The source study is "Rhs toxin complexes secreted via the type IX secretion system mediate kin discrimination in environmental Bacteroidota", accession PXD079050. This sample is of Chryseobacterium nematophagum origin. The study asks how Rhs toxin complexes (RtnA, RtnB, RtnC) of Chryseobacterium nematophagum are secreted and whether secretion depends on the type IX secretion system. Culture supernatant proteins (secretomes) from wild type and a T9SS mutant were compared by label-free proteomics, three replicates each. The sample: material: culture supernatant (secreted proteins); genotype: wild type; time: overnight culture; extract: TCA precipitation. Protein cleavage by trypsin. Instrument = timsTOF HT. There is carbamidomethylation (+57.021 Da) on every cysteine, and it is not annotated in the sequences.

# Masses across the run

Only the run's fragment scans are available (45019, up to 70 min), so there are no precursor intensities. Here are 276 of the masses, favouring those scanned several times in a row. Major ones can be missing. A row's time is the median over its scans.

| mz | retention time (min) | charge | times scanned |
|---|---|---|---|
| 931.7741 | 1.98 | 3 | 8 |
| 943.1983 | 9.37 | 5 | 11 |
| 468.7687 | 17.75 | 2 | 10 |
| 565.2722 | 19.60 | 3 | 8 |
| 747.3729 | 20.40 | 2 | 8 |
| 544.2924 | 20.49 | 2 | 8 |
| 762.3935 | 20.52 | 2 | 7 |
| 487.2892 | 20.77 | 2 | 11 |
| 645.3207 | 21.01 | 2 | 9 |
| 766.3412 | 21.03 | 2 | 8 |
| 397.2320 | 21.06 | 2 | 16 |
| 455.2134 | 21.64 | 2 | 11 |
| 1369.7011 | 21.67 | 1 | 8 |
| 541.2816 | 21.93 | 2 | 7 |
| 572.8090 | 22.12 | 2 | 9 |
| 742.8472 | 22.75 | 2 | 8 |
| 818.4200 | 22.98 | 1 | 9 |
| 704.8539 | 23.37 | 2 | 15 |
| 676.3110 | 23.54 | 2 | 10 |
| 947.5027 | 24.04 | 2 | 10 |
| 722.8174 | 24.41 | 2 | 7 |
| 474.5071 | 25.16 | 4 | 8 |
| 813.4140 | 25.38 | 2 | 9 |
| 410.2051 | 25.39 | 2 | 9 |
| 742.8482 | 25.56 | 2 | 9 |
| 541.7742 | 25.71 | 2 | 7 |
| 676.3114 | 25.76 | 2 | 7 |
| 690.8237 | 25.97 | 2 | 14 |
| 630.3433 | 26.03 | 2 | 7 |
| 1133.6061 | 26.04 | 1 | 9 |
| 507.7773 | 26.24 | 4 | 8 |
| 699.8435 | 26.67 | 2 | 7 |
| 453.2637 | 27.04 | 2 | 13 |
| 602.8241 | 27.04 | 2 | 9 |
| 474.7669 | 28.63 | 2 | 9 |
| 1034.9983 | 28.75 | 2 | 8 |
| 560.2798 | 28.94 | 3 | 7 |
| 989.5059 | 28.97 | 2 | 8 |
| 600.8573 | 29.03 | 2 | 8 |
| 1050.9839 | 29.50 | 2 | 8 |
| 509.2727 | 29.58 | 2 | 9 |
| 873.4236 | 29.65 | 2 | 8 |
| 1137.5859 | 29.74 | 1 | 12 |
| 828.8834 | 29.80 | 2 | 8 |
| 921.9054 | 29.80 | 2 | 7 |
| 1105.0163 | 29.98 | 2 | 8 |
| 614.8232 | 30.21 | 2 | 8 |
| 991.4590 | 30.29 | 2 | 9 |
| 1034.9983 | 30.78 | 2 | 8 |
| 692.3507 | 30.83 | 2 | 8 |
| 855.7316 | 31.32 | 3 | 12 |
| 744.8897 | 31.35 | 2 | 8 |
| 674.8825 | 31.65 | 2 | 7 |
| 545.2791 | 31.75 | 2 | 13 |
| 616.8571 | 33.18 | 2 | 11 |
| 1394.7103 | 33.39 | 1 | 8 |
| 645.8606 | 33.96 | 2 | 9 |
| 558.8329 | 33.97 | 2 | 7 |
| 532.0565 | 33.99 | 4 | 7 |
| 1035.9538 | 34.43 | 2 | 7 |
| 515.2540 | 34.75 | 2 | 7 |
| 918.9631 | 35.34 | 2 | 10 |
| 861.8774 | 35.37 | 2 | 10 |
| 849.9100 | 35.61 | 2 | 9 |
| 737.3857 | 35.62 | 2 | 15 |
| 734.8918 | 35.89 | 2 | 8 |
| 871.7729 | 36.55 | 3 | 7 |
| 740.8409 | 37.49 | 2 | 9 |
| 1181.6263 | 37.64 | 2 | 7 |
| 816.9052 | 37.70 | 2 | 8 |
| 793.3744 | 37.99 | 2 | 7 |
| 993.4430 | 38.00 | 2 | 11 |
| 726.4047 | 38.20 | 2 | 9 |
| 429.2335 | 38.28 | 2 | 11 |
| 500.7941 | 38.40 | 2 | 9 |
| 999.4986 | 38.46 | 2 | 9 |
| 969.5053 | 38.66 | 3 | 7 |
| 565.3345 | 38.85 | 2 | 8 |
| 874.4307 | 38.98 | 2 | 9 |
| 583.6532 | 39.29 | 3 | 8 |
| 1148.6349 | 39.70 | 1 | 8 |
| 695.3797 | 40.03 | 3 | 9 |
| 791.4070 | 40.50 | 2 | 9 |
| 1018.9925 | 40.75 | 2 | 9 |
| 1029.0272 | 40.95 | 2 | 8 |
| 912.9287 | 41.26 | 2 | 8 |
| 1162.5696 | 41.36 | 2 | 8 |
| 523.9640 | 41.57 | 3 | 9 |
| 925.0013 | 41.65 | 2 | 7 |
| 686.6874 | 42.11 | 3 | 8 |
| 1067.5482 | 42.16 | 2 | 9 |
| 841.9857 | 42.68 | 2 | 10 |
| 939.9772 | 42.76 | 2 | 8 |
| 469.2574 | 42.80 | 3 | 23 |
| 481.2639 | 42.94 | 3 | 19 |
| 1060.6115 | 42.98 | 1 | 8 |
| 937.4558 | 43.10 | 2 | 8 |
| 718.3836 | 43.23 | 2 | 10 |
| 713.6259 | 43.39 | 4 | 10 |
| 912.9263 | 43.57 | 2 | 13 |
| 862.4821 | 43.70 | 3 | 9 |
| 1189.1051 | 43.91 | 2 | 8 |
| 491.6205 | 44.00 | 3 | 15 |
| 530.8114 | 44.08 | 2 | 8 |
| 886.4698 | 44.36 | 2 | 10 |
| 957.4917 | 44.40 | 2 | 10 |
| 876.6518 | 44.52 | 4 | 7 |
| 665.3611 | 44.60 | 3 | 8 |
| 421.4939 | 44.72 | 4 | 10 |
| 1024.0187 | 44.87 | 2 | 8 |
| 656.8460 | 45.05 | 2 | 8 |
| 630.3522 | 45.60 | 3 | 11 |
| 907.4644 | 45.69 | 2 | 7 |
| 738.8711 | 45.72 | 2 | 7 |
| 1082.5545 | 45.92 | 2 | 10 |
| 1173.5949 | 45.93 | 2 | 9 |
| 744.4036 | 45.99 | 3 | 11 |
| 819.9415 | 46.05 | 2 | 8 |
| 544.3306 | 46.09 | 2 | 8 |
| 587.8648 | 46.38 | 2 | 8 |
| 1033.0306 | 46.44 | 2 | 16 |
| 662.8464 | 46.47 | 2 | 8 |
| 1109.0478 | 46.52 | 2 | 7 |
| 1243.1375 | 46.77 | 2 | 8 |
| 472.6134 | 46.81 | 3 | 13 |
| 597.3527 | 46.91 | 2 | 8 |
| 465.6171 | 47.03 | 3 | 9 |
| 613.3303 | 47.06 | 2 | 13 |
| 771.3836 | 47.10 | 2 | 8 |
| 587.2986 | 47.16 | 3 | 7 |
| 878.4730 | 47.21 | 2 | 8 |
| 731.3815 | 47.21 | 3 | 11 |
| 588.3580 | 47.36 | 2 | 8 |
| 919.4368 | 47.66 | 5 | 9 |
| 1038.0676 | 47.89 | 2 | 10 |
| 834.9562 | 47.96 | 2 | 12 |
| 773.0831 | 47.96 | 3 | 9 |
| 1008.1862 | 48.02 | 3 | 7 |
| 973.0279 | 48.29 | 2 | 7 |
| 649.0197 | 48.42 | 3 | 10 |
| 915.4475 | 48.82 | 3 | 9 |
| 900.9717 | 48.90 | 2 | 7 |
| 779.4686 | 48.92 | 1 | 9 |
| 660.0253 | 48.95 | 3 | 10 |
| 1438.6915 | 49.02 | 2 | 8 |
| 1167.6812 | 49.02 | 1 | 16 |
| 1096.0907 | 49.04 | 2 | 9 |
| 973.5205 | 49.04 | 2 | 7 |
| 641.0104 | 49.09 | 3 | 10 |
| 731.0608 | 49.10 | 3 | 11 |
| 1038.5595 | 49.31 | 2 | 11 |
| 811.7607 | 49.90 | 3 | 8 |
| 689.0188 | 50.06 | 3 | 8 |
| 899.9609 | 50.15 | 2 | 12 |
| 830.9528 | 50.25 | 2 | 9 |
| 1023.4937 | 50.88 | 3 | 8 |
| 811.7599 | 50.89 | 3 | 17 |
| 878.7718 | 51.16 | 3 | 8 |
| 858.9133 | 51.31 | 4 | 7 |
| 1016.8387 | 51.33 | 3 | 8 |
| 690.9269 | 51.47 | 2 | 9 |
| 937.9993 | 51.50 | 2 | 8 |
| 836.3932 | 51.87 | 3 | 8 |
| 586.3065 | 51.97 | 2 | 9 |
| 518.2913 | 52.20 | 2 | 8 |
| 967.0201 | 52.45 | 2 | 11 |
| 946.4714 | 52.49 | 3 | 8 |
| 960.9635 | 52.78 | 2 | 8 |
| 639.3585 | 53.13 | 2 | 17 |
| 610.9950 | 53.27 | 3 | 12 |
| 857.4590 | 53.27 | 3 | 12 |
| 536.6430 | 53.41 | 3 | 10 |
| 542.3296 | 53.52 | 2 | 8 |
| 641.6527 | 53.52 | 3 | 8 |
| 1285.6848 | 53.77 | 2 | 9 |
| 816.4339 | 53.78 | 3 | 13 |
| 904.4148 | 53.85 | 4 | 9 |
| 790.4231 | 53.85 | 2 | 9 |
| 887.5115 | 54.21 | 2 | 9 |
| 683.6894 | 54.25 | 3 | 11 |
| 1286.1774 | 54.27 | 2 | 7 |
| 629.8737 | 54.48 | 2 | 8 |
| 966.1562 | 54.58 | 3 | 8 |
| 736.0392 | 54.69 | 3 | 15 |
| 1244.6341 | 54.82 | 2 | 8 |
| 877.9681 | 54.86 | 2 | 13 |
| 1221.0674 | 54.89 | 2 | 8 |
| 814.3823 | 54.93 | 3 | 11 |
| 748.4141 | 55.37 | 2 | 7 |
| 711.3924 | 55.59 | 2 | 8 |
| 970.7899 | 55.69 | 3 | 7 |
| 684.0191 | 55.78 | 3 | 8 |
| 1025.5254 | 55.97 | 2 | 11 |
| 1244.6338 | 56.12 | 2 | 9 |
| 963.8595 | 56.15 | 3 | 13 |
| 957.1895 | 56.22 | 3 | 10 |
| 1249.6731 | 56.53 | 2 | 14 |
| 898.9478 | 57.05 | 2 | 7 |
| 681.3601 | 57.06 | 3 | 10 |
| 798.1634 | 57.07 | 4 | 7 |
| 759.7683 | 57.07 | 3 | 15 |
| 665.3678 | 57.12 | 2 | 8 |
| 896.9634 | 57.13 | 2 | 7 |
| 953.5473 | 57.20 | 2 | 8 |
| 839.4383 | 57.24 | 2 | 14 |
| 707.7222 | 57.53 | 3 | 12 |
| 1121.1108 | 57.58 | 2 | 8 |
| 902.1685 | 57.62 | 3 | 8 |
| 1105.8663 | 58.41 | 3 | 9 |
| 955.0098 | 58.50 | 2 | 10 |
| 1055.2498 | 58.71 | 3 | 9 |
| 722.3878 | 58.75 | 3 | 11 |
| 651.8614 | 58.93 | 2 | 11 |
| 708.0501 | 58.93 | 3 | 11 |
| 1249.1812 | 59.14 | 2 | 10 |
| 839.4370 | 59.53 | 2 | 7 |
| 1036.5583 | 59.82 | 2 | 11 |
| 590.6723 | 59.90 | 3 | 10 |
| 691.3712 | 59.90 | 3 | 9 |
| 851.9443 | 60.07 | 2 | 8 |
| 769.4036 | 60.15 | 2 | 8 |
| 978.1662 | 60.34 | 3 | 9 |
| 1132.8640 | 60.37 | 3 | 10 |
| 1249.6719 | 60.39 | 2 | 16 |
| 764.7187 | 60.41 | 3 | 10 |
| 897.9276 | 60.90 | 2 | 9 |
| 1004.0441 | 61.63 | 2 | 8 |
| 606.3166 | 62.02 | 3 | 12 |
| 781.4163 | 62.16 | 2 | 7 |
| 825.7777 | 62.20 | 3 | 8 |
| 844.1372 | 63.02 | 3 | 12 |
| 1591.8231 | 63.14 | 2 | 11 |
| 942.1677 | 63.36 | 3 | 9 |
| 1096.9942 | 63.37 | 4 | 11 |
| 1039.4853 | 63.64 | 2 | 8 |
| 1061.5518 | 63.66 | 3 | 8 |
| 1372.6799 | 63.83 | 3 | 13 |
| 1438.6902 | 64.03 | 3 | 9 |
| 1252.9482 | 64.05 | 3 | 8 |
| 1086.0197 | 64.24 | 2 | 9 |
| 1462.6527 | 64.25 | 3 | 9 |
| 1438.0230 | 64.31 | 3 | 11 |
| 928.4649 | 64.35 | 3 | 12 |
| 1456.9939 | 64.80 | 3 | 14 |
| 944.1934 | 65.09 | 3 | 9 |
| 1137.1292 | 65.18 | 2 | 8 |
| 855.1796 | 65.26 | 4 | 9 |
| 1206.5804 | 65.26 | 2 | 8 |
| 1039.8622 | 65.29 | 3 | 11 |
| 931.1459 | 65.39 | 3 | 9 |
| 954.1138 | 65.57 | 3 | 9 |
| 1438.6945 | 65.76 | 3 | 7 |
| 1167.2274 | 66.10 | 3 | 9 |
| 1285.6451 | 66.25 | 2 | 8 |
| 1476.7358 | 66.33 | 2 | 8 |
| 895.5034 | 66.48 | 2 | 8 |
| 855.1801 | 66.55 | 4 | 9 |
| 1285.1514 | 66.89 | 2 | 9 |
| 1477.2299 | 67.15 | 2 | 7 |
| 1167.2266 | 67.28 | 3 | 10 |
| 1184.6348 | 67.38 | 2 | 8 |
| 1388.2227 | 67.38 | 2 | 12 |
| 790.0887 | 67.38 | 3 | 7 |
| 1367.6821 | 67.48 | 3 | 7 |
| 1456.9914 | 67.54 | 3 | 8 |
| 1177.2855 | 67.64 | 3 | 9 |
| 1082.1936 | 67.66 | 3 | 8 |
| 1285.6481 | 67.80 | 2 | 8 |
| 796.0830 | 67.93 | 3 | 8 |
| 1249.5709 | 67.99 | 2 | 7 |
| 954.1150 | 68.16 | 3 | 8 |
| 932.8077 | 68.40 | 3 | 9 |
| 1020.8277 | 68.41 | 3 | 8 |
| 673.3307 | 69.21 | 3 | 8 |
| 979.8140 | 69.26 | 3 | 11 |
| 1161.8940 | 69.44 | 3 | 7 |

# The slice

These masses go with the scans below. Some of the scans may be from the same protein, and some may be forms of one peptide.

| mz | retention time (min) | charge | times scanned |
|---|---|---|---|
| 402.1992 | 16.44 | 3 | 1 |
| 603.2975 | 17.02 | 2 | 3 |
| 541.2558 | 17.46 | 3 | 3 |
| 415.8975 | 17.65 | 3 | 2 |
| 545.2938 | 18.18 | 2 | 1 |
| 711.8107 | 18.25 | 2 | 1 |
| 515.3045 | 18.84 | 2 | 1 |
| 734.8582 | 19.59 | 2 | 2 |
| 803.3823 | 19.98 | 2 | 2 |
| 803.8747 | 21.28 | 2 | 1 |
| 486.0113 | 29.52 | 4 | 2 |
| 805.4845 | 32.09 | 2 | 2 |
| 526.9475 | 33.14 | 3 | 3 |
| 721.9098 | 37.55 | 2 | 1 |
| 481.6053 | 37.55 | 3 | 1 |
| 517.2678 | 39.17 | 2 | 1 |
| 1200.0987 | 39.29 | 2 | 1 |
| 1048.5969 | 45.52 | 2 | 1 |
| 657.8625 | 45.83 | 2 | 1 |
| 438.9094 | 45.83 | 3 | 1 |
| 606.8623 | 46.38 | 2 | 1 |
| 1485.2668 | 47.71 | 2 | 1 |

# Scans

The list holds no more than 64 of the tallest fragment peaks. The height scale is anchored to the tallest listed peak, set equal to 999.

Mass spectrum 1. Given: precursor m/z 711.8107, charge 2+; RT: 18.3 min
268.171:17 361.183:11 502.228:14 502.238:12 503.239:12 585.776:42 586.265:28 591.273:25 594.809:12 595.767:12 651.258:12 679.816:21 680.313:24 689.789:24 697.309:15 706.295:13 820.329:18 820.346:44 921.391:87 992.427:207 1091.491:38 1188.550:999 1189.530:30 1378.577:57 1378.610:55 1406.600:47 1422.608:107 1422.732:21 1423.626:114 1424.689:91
Peaks accounted for: 361.183 (y3), 591.273 (y5), 706.295 (y6), 820.346 (y7), 921.391 (y8), 992.427 (y9), 1091.491 (y10), 1188.550 (y11), 502.228 (b5), 585.776 (y11-18^2), 586.265 (y11-17^2), 679.816 (parent-64^2), 1422.608 (parent), 680.313 (parent-64^2 13C)
Peptide: SM[+15.9949]PVATNDTEEGR (confidence 0.99)

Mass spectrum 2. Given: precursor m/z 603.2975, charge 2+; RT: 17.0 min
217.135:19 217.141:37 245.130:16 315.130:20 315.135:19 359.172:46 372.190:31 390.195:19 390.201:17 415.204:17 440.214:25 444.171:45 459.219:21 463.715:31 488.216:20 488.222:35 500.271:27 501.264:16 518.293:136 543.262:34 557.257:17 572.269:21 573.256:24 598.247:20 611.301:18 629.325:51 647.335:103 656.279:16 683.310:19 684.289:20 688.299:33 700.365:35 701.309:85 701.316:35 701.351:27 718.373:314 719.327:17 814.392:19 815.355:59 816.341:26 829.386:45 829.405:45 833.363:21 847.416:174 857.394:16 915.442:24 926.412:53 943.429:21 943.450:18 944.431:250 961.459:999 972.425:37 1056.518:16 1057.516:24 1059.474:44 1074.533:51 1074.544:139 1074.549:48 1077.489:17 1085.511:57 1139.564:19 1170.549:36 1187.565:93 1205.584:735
Peaks accounted for: 390.201 (y3), 518.293 (y4), 647.335 (y5), 718.373 (y6), 847.416 (y7), 961.459 (y8), 1074.544 (y9), 245.130 (b2), 359.172 (b3), 488.216 (b4), 688.299 (b6), 1059.474 (b9), 372.190 (y3-18), 501.264 (y4-17), 629.325 (y5-18), 700.365 (y6-18), 701.351 (y6-17), 829.405 (y7-18), 415.204 (y7-18^2), 943.450 (y8-18), 944.431 (y8-17), 1056.518 (y9-18), 1057.516 (y9-17), 217.135 (a2), 1205.584 (parent), 315.130 (int(NEA)), 444.171 (int(NEAQ[+0.9840]))
Peptide: MINEAQ[+0.9840]KENK (confidence 0.99)

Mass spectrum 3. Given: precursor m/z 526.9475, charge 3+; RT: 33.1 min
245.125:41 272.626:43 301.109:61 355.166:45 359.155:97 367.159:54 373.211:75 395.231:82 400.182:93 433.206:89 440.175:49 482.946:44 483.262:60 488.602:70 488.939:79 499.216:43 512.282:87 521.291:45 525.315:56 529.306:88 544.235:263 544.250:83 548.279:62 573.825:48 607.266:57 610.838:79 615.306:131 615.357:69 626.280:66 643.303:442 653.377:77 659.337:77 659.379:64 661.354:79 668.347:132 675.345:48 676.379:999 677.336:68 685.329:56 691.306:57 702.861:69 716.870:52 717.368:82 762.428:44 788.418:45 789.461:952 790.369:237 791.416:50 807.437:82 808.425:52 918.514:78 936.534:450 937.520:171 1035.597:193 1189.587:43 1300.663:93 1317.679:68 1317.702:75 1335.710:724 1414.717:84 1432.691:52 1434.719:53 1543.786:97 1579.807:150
Peaks accounted for: 373.211 (y3), 529.306 (y4), 676.379 (y5), 789.461 (y6), 395.231 (y6^2), 936.534 (y7), 1035.597 (y8), 610.838 (y10^2), 1335.710 (y11), 668.347 (y11^2), 488.602 (y12^3), 359.155 (b3), 544.235 (b5), 272.626 (b5^2), 643.303 (b6), 790.369 (b7), 716.870 (b12^2), 512.282 (y4-17), 918.514 (y7-18), 573.825 (y9-17^2), 1317.702 (y11-18), 626.280 (b6-17), 1189.587 (b10-17), 1414.717 (b12-18), 615.306 (a6), 400.182 (int(DGQV)), 488.939 (y12^3 13C), 717.368 (b12^2 13C)
Peptide: DKDGQVFLFRPEK (confidence 0.99)

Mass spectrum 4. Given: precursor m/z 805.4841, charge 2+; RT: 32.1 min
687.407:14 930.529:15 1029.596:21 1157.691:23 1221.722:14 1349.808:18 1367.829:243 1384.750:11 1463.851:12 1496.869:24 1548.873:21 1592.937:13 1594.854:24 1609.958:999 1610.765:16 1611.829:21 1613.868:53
Peaks accounted for: 687.407 (y6), 930.529 (y8), 1029.596 (y9), 1157.691 (y10), 1367.829 (y12), 1496.869 (y13), 1463.851 (b13), 1349.808 (y12-18), 1609.958 (parent)
Peptide: IEPIKVKDVIEAQK (confidence 0.99)

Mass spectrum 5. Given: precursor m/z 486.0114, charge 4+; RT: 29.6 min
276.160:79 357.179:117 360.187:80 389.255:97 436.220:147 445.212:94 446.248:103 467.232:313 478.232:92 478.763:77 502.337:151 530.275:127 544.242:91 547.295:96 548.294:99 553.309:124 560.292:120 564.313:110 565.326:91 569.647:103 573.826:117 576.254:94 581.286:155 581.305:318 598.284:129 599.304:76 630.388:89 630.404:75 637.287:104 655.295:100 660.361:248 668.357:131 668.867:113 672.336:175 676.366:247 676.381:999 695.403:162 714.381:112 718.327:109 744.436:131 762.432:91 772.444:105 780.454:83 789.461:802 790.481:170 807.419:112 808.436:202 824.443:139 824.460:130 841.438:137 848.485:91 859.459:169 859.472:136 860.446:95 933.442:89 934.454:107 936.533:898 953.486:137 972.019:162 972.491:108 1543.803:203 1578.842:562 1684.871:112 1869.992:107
Against scan 3, the neutral mass is about 362.20 Da heavier. The peaks in common include scan 3's y5, y6, y7 and y11^2.
Peaks accounted for: 276.160 (y2), 676.381 (y5), 789.461 (y6), 936.533 (y7), 668.357 (y11^2), 1578.842 (y13), 569.647 (y14^3), 1869.992 (y15), 478.232 (b4), 772.444 (y6-17), 573.826 (y9-17^2), 445.212 (b8-17^2), 824.443 (b14-18^2), 530.275 (int(FRPE))
Peptide: AYKDKDGQVFLFRPEK (confidence 0.99)

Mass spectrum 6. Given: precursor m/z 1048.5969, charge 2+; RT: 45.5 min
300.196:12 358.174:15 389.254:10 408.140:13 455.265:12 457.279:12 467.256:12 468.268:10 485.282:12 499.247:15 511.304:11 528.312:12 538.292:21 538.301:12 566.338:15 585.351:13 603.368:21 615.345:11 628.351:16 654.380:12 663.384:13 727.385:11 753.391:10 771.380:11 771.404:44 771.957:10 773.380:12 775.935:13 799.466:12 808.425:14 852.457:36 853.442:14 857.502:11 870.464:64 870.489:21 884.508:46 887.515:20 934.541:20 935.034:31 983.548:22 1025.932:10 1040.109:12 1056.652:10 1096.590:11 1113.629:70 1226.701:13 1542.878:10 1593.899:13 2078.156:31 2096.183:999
Peaks accounted for: 389.254 (y4), 1113.629 (y12), 1226.701 (y13), 884.508 (y20^2), 771.404 (b10), 870.464 (b11), 983.548 (b12), 1096.590 (y12-17), 1593.899 (y18-18), 467.256 (b6-18), 538.301 (b7-18), 753.391 (b10-18), 852.457 (b11-18), 2096.183 (parent)
Peptide: GTAVGVASGAVIGGILGNNVGKGK (confidence 0.60)

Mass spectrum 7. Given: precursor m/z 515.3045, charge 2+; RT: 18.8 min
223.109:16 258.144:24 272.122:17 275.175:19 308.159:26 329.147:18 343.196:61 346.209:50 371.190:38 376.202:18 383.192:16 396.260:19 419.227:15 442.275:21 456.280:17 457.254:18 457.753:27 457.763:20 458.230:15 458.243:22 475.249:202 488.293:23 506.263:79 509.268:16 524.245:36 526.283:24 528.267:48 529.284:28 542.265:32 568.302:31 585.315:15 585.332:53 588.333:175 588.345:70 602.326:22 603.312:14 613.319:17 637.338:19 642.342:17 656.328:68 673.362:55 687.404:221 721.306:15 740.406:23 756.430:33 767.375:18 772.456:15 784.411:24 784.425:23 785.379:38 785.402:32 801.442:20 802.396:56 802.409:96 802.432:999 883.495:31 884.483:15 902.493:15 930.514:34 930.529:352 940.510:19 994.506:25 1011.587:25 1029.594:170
Against scan 4, this peptide measures about 580.36 Da lighter. The peaks in common include that scan's y6 and y8. Moved by the same mass: that scan's b13 to 883.495 (b8 here).
Peaks accounted for: 275.175 (y2), 346.209 (y3), 475.249 (y4), 588.333 (y5), 687.404 (y6), 802.432 (y7), 930.529 (y8), 343.196 (b3), 442.275 (b4), 883.495 (b8), 258.144 (y2-17), 458.230 (y4-17), 784.425 (y7-18), 785.402 (y7-17), 457.254 (y8-17^2), 1029.594 (parent), 329.147 (int(EAQ)), 456.280 (int(KDVI))
Peptide: VKDVIEAQK (confidence 0.99)

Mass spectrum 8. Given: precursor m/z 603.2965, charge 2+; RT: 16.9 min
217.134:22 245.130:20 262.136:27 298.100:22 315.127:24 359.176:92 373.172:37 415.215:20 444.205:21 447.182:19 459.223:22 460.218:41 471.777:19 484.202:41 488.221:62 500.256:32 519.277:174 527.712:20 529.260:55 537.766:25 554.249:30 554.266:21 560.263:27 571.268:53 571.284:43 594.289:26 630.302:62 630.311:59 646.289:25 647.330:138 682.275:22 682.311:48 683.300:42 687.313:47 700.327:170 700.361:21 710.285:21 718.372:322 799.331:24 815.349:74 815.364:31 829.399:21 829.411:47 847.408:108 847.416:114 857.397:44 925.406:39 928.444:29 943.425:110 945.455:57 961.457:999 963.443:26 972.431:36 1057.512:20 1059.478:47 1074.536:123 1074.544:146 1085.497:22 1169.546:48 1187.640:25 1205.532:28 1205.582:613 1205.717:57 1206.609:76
Same precursor as scan 2 and at about the same time. A modification may sit on another residue here, which would move the fragments between the two sites. The peaks in common include scan 2's b3, b4, b9, y5, y6, y7, y8 and y9.
Peaks accounted for: 262.136 (y2), 519.277 (y4), 647.330 (y5), 718.372 (y6), 847.416 (y7), 961.457 (y8), 1074.544 (y9), 245.130 (b2), 359.176 (b3), 488.221 (b4), 687.313 (b6), 1059.478 (b9), 373.172 (y3-18), 630.311 (y5-17), 700.361 (y6-18), 829.411 (y7-18), 1057.512 (y9-17), 529.260 (y9-17^2), 217.134 (a2), 594.289 (parent-18^2), 1205.582 (parent)
Peptide: MINEAQKEN[+0.9840]K (confidence 0.98)

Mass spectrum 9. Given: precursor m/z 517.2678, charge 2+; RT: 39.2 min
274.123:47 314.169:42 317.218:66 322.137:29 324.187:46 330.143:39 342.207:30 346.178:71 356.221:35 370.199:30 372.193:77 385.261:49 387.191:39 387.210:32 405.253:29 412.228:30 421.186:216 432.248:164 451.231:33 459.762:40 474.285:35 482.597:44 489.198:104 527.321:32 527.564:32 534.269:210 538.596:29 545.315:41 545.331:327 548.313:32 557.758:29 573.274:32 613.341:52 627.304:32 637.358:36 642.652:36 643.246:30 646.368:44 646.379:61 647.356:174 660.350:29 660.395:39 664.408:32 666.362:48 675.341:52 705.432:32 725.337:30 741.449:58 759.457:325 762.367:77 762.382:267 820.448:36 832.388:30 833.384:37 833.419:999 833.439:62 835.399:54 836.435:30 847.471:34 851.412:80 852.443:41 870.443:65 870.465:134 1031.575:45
Peaks accounted for: 421.186 (y3), 534.269 (y4), 647.356 (y5), 762.382 (y6), 833.419 (y7), 387.191 (b4), 387.210 (int(ILC))
Peptide: SIADILCNK (confidence 0.99)

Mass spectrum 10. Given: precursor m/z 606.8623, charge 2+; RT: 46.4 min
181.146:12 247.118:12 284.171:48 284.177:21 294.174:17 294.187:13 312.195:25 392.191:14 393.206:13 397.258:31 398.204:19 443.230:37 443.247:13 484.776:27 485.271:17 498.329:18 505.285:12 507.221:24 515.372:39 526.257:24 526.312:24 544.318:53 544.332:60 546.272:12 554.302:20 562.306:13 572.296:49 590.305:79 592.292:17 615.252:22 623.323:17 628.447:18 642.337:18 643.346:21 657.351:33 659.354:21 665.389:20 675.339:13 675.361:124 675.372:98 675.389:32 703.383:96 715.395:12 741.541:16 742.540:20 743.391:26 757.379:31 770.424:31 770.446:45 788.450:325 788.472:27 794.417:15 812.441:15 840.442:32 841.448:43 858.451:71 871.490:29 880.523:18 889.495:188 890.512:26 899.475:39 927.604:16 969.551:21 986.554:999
Peaks accounted for: 284.171 (y2), 397.258 (y3), 544.318 (y4), 675.361 (y5), 788.450 (y6), 889.495 (y7), 986.554 (y8), 526.312 (y4-18), 871.490 (y7-18), 484.776 (y8-18^2), 485.271 (y8-17^2), 443.230 (int(PTLM)), 505.285 (int(LMFI)), 703.383 (int(PTLMFI))
Peptide: IIPTLMFIHK (confidence 0.99)

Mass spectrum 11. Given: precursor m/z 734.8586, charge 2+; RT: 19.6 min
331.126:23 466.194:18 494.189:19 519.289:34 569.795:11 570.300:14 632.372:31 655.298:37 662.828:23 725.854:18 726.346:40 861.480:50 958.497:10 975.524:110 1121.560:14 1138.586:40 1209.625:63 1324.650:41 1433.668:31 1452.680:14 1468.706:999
Peaks accounted for: 519.289 (y4), 632.372 (y5), 861.480 (y7), 975.524 (y8), 1138.586 (y9), 569.795 (y9^2), 1209.625 (y10), 1324.650 (y11), 662.828 (y11^2), 331.126 (b4), 494.189 (b5), 958.497 (y8-17), 1121.560 (y9-17), 466.194 (a5), 725.854 (parent-18^2), 726.346 (parent-17^2), 1468.706 (parent), 570.300 (y9^2 13C)
Peptide: GSDAYNQTLSEKR (confidence 0.99)

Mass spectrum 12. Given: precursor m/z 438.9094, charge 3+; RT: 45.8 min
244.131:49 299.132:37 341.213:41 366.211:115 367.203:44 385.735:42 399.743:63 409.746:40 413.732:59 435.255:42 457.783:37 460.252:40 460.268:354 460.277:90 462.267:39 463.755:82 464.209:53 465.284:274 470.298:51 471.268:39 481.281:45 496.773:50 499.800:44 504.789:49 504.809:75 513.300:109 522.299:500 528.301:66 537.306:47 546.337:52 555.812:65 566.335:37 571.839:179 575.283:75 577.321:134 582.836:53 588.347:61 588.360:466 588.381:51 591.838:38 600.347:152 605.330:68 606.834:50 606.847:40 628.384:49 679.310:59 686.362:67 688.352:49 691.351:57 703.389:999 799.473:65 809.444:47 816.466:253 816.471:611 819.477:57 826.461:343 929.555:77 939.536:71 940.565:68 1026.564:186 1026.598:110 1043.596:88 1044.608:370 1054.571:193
Peaks accounted for: 460.268 (y3), 588.360 (y4), 703.389 (y5), 816.471 (y6), 929.555 (y7), 465.284 (y7^2), 1043.596 (y8), 522.299 (y8^2), 571.839 (y9^2), 600.347 (y10^2), 686.362 (y5-17), 1026.564 (y8-17), 513.300 (y8-18^2), 591.838 (y10-17^2), 244.131 (a3), 470.298 (int(LLDK))
Peptide: DGVNLLDKWVR (confidence 0.99)

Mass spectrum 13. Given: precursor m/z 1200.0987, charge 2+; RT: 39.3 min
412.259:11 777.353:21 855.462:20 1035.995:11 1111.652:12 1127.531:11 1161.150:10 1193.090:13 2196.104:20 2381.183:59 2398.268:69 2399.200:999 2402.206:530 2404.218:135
Peaks accounted for: 777.353 (y7), 412.259 (b4), 855.462 (b8)
Peptide: LAQVLTN[+0.9840]NPDTNINIYGHTDGK (confidence 0.35) / LAQVLTNN[+0.9840]PDTNINIYGHTDGK (confidence 0.10) / LAQ[+0.9840]VLTNNPDTNINIYGHTDGK (confidence 0.05)

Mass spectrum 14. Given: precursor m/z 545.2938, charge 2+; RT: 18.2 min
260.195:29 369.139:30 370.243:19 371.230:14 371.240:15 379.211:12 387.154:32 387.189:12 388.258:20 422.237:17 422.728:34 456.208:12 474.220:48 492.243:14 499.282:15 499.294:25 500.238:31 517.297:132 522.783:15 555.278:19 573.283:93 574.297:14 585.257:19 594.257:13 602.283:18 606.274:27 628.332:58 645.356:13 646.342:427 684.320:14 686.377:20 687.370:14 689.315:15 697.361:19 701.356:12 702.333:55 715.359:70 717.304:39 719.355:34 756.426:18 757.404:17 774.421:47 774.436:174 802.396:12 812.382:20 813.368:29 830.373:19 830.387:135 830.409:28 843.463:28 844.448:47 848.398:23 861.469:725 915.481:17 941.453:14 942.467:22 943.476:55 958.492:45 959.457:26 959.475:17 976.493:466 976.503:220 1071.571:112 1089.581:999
Peaks accounted for: 260.195 (y2), 388.258 (y3), 517.297 (y4), 646.342 (y5), 774.436 (y6), 861.469 (y7), 976.493 (y8), 573.283 (b5), 702.333 (b6), 830.387 (b7), 943.476 (b8), 370.243 (y3-18), 371.230 (y3-17), 499.282 (y4-18), 628.332 (y5-18), 756.426 (y6-18), 757.404 (y6-17), 379.211 (y6-17^2), 843.463 (y7-18), 844.448 (y7-17), 422.237 (y7-18^2), 422.728 (y7-17^2), 958.492 (y8-18), 959.475 (y8-17), 555.278 (b5-18), 684.320 (b6-18), 812.382 (b7-18), 813.368 (b7-17), 802.396 (a7), 915.481 (a8), 1089.581 (parent), 369.139 (int(EEQ-18)), 387.154 (int(EEQ)), 387.189 (int(KEE)), 474.220 (int(SKEE)), 500.238 (int(EEQL))
Peptide: LDSKEEQLK (confidence 0.99)

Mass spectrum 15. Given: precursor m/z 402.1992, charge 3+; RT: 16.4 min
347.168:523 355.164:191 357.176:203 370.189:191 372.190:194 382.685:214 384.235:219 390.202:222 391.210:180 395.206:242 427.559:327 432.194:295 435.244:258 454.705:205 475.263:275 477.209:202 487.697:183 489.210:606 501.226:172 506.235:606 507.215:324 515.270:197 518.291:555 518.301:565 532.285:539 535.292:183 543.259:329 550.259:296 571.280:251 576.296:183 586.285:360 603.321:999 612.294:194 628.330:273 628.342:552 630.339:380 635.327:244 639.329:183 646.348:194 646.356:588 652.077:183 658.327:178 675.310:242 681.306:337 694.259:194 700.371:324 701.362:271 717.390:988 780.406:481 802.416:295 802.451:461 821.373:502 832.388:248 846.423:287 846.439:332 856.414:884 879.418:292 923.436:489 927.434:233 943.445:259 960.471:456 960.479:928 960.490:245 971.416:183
Relative to scan 2, this peptide measures about 1.00 Da lighter. Shared peaks include scan 2's y3 and y4. Moved by the same mass: that scan's y8 to 960.471.
Peaks accounted for: 390.202 (y3), 518.291 (y4), 646.348 (y5), 717.390 (y6), 846.439 (y7), 960.471 (y8), 372.190 (y3-18), 628.342 (y5-18), 700.371 (y6-17), 943.445 (y8-17), 927.434 (b8-17)
Peptide: MINEAQKENK (confidence 0.90)

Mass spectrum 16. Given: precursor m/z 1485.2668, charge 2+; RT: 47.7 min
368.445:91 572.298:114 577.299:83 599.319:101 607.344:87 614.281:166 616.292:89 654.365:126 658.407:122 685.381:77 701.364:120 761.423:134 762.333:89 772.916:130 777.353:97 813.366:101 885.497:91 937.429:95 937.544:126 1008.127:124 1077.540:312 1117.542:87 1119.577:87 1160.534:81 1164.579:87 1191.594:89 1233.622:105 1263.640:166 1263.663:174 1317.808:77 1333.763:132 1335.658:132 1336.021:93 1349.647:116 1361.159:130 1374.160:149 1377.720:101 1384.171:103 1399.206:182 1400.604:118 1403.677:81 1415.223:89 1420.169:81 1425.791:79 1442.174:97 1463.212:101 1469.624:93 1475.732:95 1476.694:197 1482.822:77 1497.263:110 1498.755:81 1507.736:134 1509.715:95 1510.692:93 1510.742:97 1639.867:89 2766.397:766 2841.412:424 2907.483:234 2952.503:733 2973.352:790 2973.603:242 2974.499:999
Peaks accounted for: 614.281 (y6), 777.353 (y7), 1117.542 (y10), 937.429 (y17^2), 1263.640 (y23^2), 1377.720 (y25^2), 572.298 (b5), 685.381 (b6), 1425.791 (b13), 2766.397 (b25), 1403.677 (b26-17^2)
Peptide: TNLDKLAQVLTNNPDTNINIYGHTDGK (confidence 0.90)

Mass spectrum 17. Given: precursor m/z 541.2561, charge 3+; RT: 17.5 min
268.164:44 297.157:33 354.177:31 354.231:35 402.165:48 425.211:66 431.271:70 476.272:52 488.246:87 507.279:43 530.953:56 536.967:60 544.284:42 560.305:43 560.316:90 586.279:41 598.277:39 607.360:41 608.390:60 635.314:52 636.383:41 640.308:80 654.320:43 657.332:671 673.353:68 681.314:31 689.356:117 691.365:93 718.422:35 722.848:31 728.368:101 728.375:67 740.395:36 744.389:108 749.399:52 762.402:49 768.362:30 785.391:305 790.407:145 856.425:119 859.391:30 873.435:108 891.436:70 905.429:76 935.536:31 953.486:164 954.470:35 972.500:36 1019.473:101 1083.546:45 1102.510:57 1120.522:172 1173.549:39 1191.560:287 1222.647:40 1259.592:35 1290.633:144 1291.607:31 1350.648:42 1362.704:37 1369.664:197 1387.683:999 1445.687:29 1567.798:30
Against scan 1, the neutral mass is about 199.14 Da heavier. Moved by the same mass: scan 1's y3 to 560.316 (y5 here), y5 to 790.407 (y7 here), y6 to 905.429 (y8 here), y7 to 1019.473 (y9 here), y8 to 1120.522 (y10 here).
Peaks accounted for: 431.271 (y4), 560.316 (y5), 689.356 (y6), 790.407 (y7), 905.429 (y8), 1019.473 (y9), 1120.522 (y10), 1191.560 (y11), 1290.633 (y12), 1387.683 (y13), 1102.510 (y10-18), 1173.549 (y11-18), 1369.664 (y13-18), 268.164 (int(PVA)), 402.165 (int(ATND))
Peptide: SM[+15.9949]PVATNDTEEGRAK (confidence 0.99)

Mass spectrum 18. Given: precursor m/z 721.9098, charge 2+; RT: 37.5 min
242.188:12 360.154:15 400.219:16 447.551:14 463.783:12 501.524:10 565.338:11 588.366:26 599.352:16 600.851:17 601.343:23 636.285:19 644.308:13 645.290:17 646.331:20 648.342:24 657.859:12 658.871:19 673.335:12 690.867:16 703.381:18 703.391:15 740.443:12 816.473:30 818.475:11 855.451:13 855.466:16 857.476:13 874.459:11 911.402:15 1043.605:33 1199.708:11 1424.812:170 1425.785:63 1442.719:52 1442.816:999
Against scan 12, this peptide measures about 128.10 Da heavier. The peaks in common include that scan's y4, y5, y6 and y8.
Peaks accounted for: 588.366 (y4), 703.391 (y5), 816.473 (y6), 1043.605 (y8), 1199.708 (y10), 657.859 (y11^2), 400.219 (b4), 740.443 (b7), 855.451 (b8), 1442.816 (parent)
Peptide: KDGVNLLDKWVR (confidence 0.90)

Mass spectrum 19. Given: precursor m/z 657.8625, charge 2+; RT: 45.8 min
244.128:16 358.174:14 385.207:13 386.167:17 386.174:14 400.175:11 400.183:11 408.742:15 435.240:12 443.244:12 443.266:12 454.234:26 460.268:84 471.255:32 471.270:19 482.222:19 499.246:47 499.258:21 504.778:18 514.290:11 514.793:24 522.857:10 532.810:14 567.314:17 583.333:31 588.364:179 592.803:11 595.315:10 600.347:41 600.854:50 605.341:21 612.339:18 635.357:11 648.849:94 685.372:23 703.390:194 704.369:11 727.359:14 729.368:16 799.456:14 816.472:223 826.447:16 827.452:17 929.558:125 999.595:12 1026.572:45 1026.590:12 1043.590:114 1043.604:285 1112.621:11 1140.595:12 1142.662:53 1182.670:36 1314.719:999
The same neutral mass as scan 12, at another charge and at about the same time. Shared peaks include that scan's y3, y4, y5, y6, y7, y8 and y10^2.
Peaks accounted for: 460.268 (y3), 588.364 (y4), 703.390 (y5), 816.472 (y6), 408.742 (y6^2), 929.558 (y7), 1043.604 (y8), 1142.662 (y9), 600.347 (y10^2), 386.167 (b4), 499.246 (b5), 612.339 (b6), 727.359 (b7), 1140.595 (b10), 443.244 (y3-17), 685.372 (y5-18), 799.456 (y6-17), 1026.572 (y8-17), 1182.670 (y10-17), 482.222 (b5-17), 595.315 (b6-17), 244.128 (a3), 358.174 (a4), 471.255 (a5), 648.849 (parent-18^2), 1314.719 (parent), 600.854 (y10^2 13C)
Peptide: DGVNLLDKWVR (confidence 0.99)

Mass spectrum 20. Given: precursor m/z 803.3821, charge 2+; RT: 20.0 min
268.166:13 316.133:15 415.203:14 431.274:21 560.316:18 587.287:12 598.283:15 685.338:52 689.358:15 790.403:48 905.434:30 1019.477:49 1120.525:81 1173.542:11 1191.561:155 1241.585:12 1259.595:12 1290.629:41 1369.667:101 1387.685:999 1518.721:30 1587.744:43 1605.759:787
Against scan 17, the neutral mass is about 16.00 Da lighter. Shared peaks include that scan's y6, y7, y8, y9, y10, y11, y12 and y13.
Peaks accounted for: 431.274 (y4), 560.316 (y5), 689.358 (y6), 790.403 (y7), 905.434 (y8), 1019.477 (y9), 1120.525 (y10), 1191.561 (y11), 1290.629 (y12), 1387.685 (y13), 1518.721 (y14), 316.133 (b3), 415.203 (b4), 587.287 (b6), 1173.542 (y11-18), 1369.667 (y13-18), 685.338 (y13-18^2), 1605.759 (parent), 268.166 (int(PVA)), 598.283 (int(PVATND))
Peptide: SMPVATNDTEEGRAK (confidence 0.99)

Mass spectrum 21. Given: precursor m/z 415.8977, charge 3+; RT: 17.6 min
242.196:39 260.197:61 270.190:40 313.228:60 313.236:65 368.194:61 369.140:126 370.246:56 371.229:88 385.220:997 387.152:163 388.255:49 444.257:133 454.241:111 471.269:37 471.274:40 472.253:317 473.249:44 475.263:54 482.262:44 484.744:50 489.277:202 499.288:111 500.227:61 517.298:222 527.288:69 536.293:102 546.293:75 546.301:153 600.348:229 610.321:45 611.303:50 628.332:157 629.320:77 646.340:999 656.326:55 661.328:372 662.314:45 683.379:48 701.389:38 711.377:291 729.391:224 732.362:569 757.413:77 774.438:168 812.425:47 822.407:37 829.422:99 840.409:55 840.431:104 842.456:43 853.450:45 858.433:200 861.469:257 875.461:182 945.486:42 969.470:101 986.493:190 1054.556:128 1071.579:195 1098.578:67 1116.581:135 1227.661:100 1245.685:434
Against scan 14, this peptide measures about 156.10 Da heavier. Recurring here: scan 14's y2, y3, y4, y5, y6 and y7. Shifted by that mass: that scan's b5 to 729.391 (b6 here), b6 to 858.433 (b7 here), b7 to 986.493 (b8 here).
Peaks accounted for: 260.197 (y2), 388.255 (y3), 517.298 (y4), 646.340 (y5), 774.438 (y6), 861.469 (y7), 270.190 (b2), 385.220 (b3), 472.253 (b4), 600.348 (b5), 729.391 (b6), 858.433 (b7), 986.493 (b8), 370.246 (y3-18), 371.229 (y3-17), 499.288 (y4-18), 628.332 (y5-18), 629.320 (y5-17), 757.413 (y6-17), 1071.579 (y9-18), 536.293 (y9-18^2), 368.194 (b3-17), 454.241 (b4-18), 711.377 (b6-18), 969.470 (b8-17), 484.744 (b8-18^2), 242.196 (a2), 444.257 (a4), 1245.685 (parent), 369.140 (int(EEQ-18)), 387.152 (int(EEQ))
Peptide: RLDSKEEQLK (confidence 0.99)

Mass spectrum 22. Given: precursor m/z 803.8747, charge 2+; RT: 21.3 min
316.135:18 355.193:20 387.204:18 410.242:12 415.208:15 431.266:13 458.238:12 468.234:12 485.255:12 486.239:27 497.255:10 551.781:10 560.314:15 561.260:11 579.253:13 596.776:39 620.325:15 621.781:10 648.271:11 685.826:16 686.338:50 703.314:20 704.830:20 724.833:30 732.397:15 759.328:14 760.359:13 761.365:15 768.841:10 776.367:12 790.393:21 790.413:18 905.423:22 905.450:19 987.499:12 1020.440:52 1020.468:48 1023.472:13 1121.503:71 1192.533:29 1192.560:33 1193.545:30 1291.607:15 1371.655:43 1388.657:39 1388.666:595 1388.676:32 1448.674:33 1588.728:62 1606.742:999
Against scan 20, the neutral mass is about 0.99 Da heavier. Shared peaks include scan 20's b3, b4, y4, y5, y7 and y8. Moved by the same mass: scan 20's y9 to 1020.468, y10 to 1121.503, y11 to 1192.533, y12 to 1291.607, y13 to 1388.666.
Peaks accounted for: 431.266 (y4), 560.314 (y5), 790.413 (y7), 905.423 (y8), 1020.468 (y9), 1121.503 (y10), 561.260 (y10^2), 1192.533 (y11), 596.776 (y11^2), 1291.607 (y12), 1388.666 (y13), 760.359 (y14^2), 316.135 (b3), 415.208 (b4), 486.239 (b5), 1371.655 (y13-17), 685.826 (y13-18^2), 468.234 (b5-18), 387.204 (a4), 1606.742 (parent), 1193.545 (y11 13C)
Peptide: SMPVATN[+0.9840]DTEEGRAK (confidence 0.98)

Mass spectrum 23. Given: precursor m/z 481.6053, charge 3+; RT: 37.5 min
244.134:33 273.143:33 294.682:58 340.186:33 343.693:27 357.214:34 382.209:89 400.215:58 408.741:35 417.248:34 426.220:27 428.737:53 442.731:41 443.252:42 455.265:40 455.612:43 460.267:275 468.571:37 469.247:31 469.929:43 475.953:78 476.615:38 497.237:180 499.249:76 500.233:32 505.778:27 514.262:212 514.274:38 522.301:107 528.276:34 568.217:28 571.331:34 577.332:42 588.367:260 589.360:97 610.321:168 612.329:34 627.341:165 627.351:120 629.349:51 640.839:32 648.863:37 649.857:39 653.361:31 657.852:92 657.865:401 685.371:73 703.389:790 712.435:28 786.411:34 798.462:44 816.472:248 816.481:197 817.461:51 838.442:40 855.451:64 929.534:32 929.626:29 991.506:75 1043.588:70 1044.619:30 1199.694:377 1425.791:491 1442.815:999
The same neutral mass as scan 18, at another charge and at about the same time. Recurring here: that scan's b4, b8, y4, y5, y6, y8, y10 and y11^2.
Peaks accounted for: 460.267 (y3), 588.367 (y4), 294.682 (y4^2), 703.389 (y5), 816.472 (y6), 408.741 (y6^2), 1043.588 (y8), 522.301 (y8^2), 1199.694 (y10), 657.865 (y11^2), 400.215 (b4), 514.262 (b5), 627.341 (b6), 855.451 (b8), 571.331 (y4-17), 685.371 (y5-18), 798.462 (y6-18), 648.863 (y11-18^2), 382.209 (b4-18), 497.237 (b5-17), 610.321 (b6-17), 838.442 (b8-17), 1442.815 (parent), 357.214 (int(LDK))
Peptide: KDGVNLLDKWVR (confidence 0.99)

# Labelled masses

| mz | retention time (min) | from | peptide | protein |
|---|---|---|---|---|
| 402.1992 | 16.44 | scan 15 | MINEAQKENK | Glycine zipper 2TM domain-containing protein (A0A3M7LBG9) |
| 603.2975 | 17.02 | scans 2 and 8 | MINEAQ[+0.9840]KENK | Glycine zipper 2TM domain-containing protein (A0A3M7LBG9) |
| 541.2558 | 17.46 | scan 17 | SM[+15.9949]PVATNDTEEGRAK | Glycine zipper 2TM domain-containing protein (A0A3M7LBG9) |
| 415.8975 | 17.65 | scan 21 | RLDSKEEQLK | MvdD family ATP-grasp ribosomal peptide maturase (A0A3M7L9R2) |
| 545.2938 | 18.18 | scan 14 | LDSKEEQLK | MvdD family ATP-grasp ribosomal peptide maturase (A0A3M7L9R2) |
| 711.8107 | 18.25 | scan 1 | SM[+15.9949]PVATNDTEEGR | Glycine zipper 2TM domain-containing protein (A0A3M7LBG9) |
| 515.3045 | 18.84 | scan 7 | VKDVIEAQK | Branched-chain-amino-acid aminotransferase (A0A3M7LCS0) |
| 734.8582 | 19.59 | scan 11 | GSDAYNQTLSEKR | Glycine zipper 2TM domain-containing protein (A0A3M7LBG9) |
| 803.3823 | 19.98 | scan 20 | SMPVATNDTEEGRAK | Glycine zipper 2TM domain-containing protein (A0A3M7LBG9) |
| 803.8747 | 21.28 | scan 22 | SMPVATN[+0.9840]DTEEGRAK | Glycine zipper 2TM domain-containing protein (A0A3M7LBG9) |
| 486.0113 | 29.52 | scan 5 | AYKDKDGQVFLFRPEK | Branched-chain-amino-acid aminotransferase (A0A3M7LCS0) |
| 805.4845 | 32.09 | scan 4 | IEPIKVKDVIEAQK | Branched-chain-amino-acid aminotransferase (A0A3M7LCS0) |
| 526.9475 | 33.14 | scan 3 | DKDGQVFLFRPEK | Branched-chain-amino-acid aminotransferase (A0A3M7LCS0) |
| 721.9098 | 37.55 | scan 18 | KDGVNLLDKWVR | MvdD family ATP-grasp ribosomal peptide maturase (A0A3M7L9R2) |
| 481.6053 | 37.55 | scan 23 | KDGVNLLDKWVR | MvdD family ATP-grasp ribosomal peptide maturase (A0A3M7L9R2) |
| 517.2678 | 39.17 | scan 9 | SIADILCNK | MvdD family ATP-grasp ribosomal peptide maturase (A0A3M7L9R2) |
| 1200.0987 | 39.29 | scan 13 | LAQVLTN[+0.9840]NPDTNINIYGHTDGK (only a guess) | Glycine zipper 2TM domain-containing protein (A0A3M7LBG9), if the peptide is right |
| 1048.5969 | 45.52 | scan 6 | GTAVGVASGAVIGGILGNNVGKGK (uncertain) | Glycine zipper 2TM domain-containing protein (A0A3M7LBG9), if the peptide is right |
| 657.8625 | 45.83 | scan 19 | DGVNLLDKWVR | MvdD family ATP-grasp ribosomal peptide maturase (A0A3M7L9R2) |
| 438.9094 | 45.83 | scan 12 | DGVNLLDKWVR | MvdD family ATP-grasp ribosomal peptide maturase (A0A3M7L9R2) |
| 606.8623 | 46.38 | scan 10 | IIPTLMFIHK | VOC family protein (A0A3M7L7A8) |
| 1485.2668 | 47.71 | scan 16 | TNLDKLAQVLTNNPDTNINIYGHTDGK | Glycine zipper 2TM domain-containing protein (A0A3M7LBG9) |

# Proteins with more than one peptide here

- Scans 1, 2, 8, 11, 15, 16, 17, 20 and 22: 5 peptides of Glycine zipper 2TM domain-containing protein (D1631_14620, A0A3M7LBG9). These scans cover residues 128-167, 193-207 and 221-230 of its 230 residues. Scans 6 and 13 may belong here too.
- Scans 3, 4, 5 and 7: 4 peptides of Branched-chain-amino-acid aminotransferase (D1632_09780, A0A3M7LCS0). These scans cover residues 71-86 and 270-283 of its 357 residues.
- Scans 9, 12, 14, 18, 19, 21 and 23: 5 peptides of MvdD family ATP-grasp ribosomal peptide maturase (D1632_07820, A0A3M7L9R2). These scans cover residues 124-133, 244-255 and 316-324 of its 334 residues.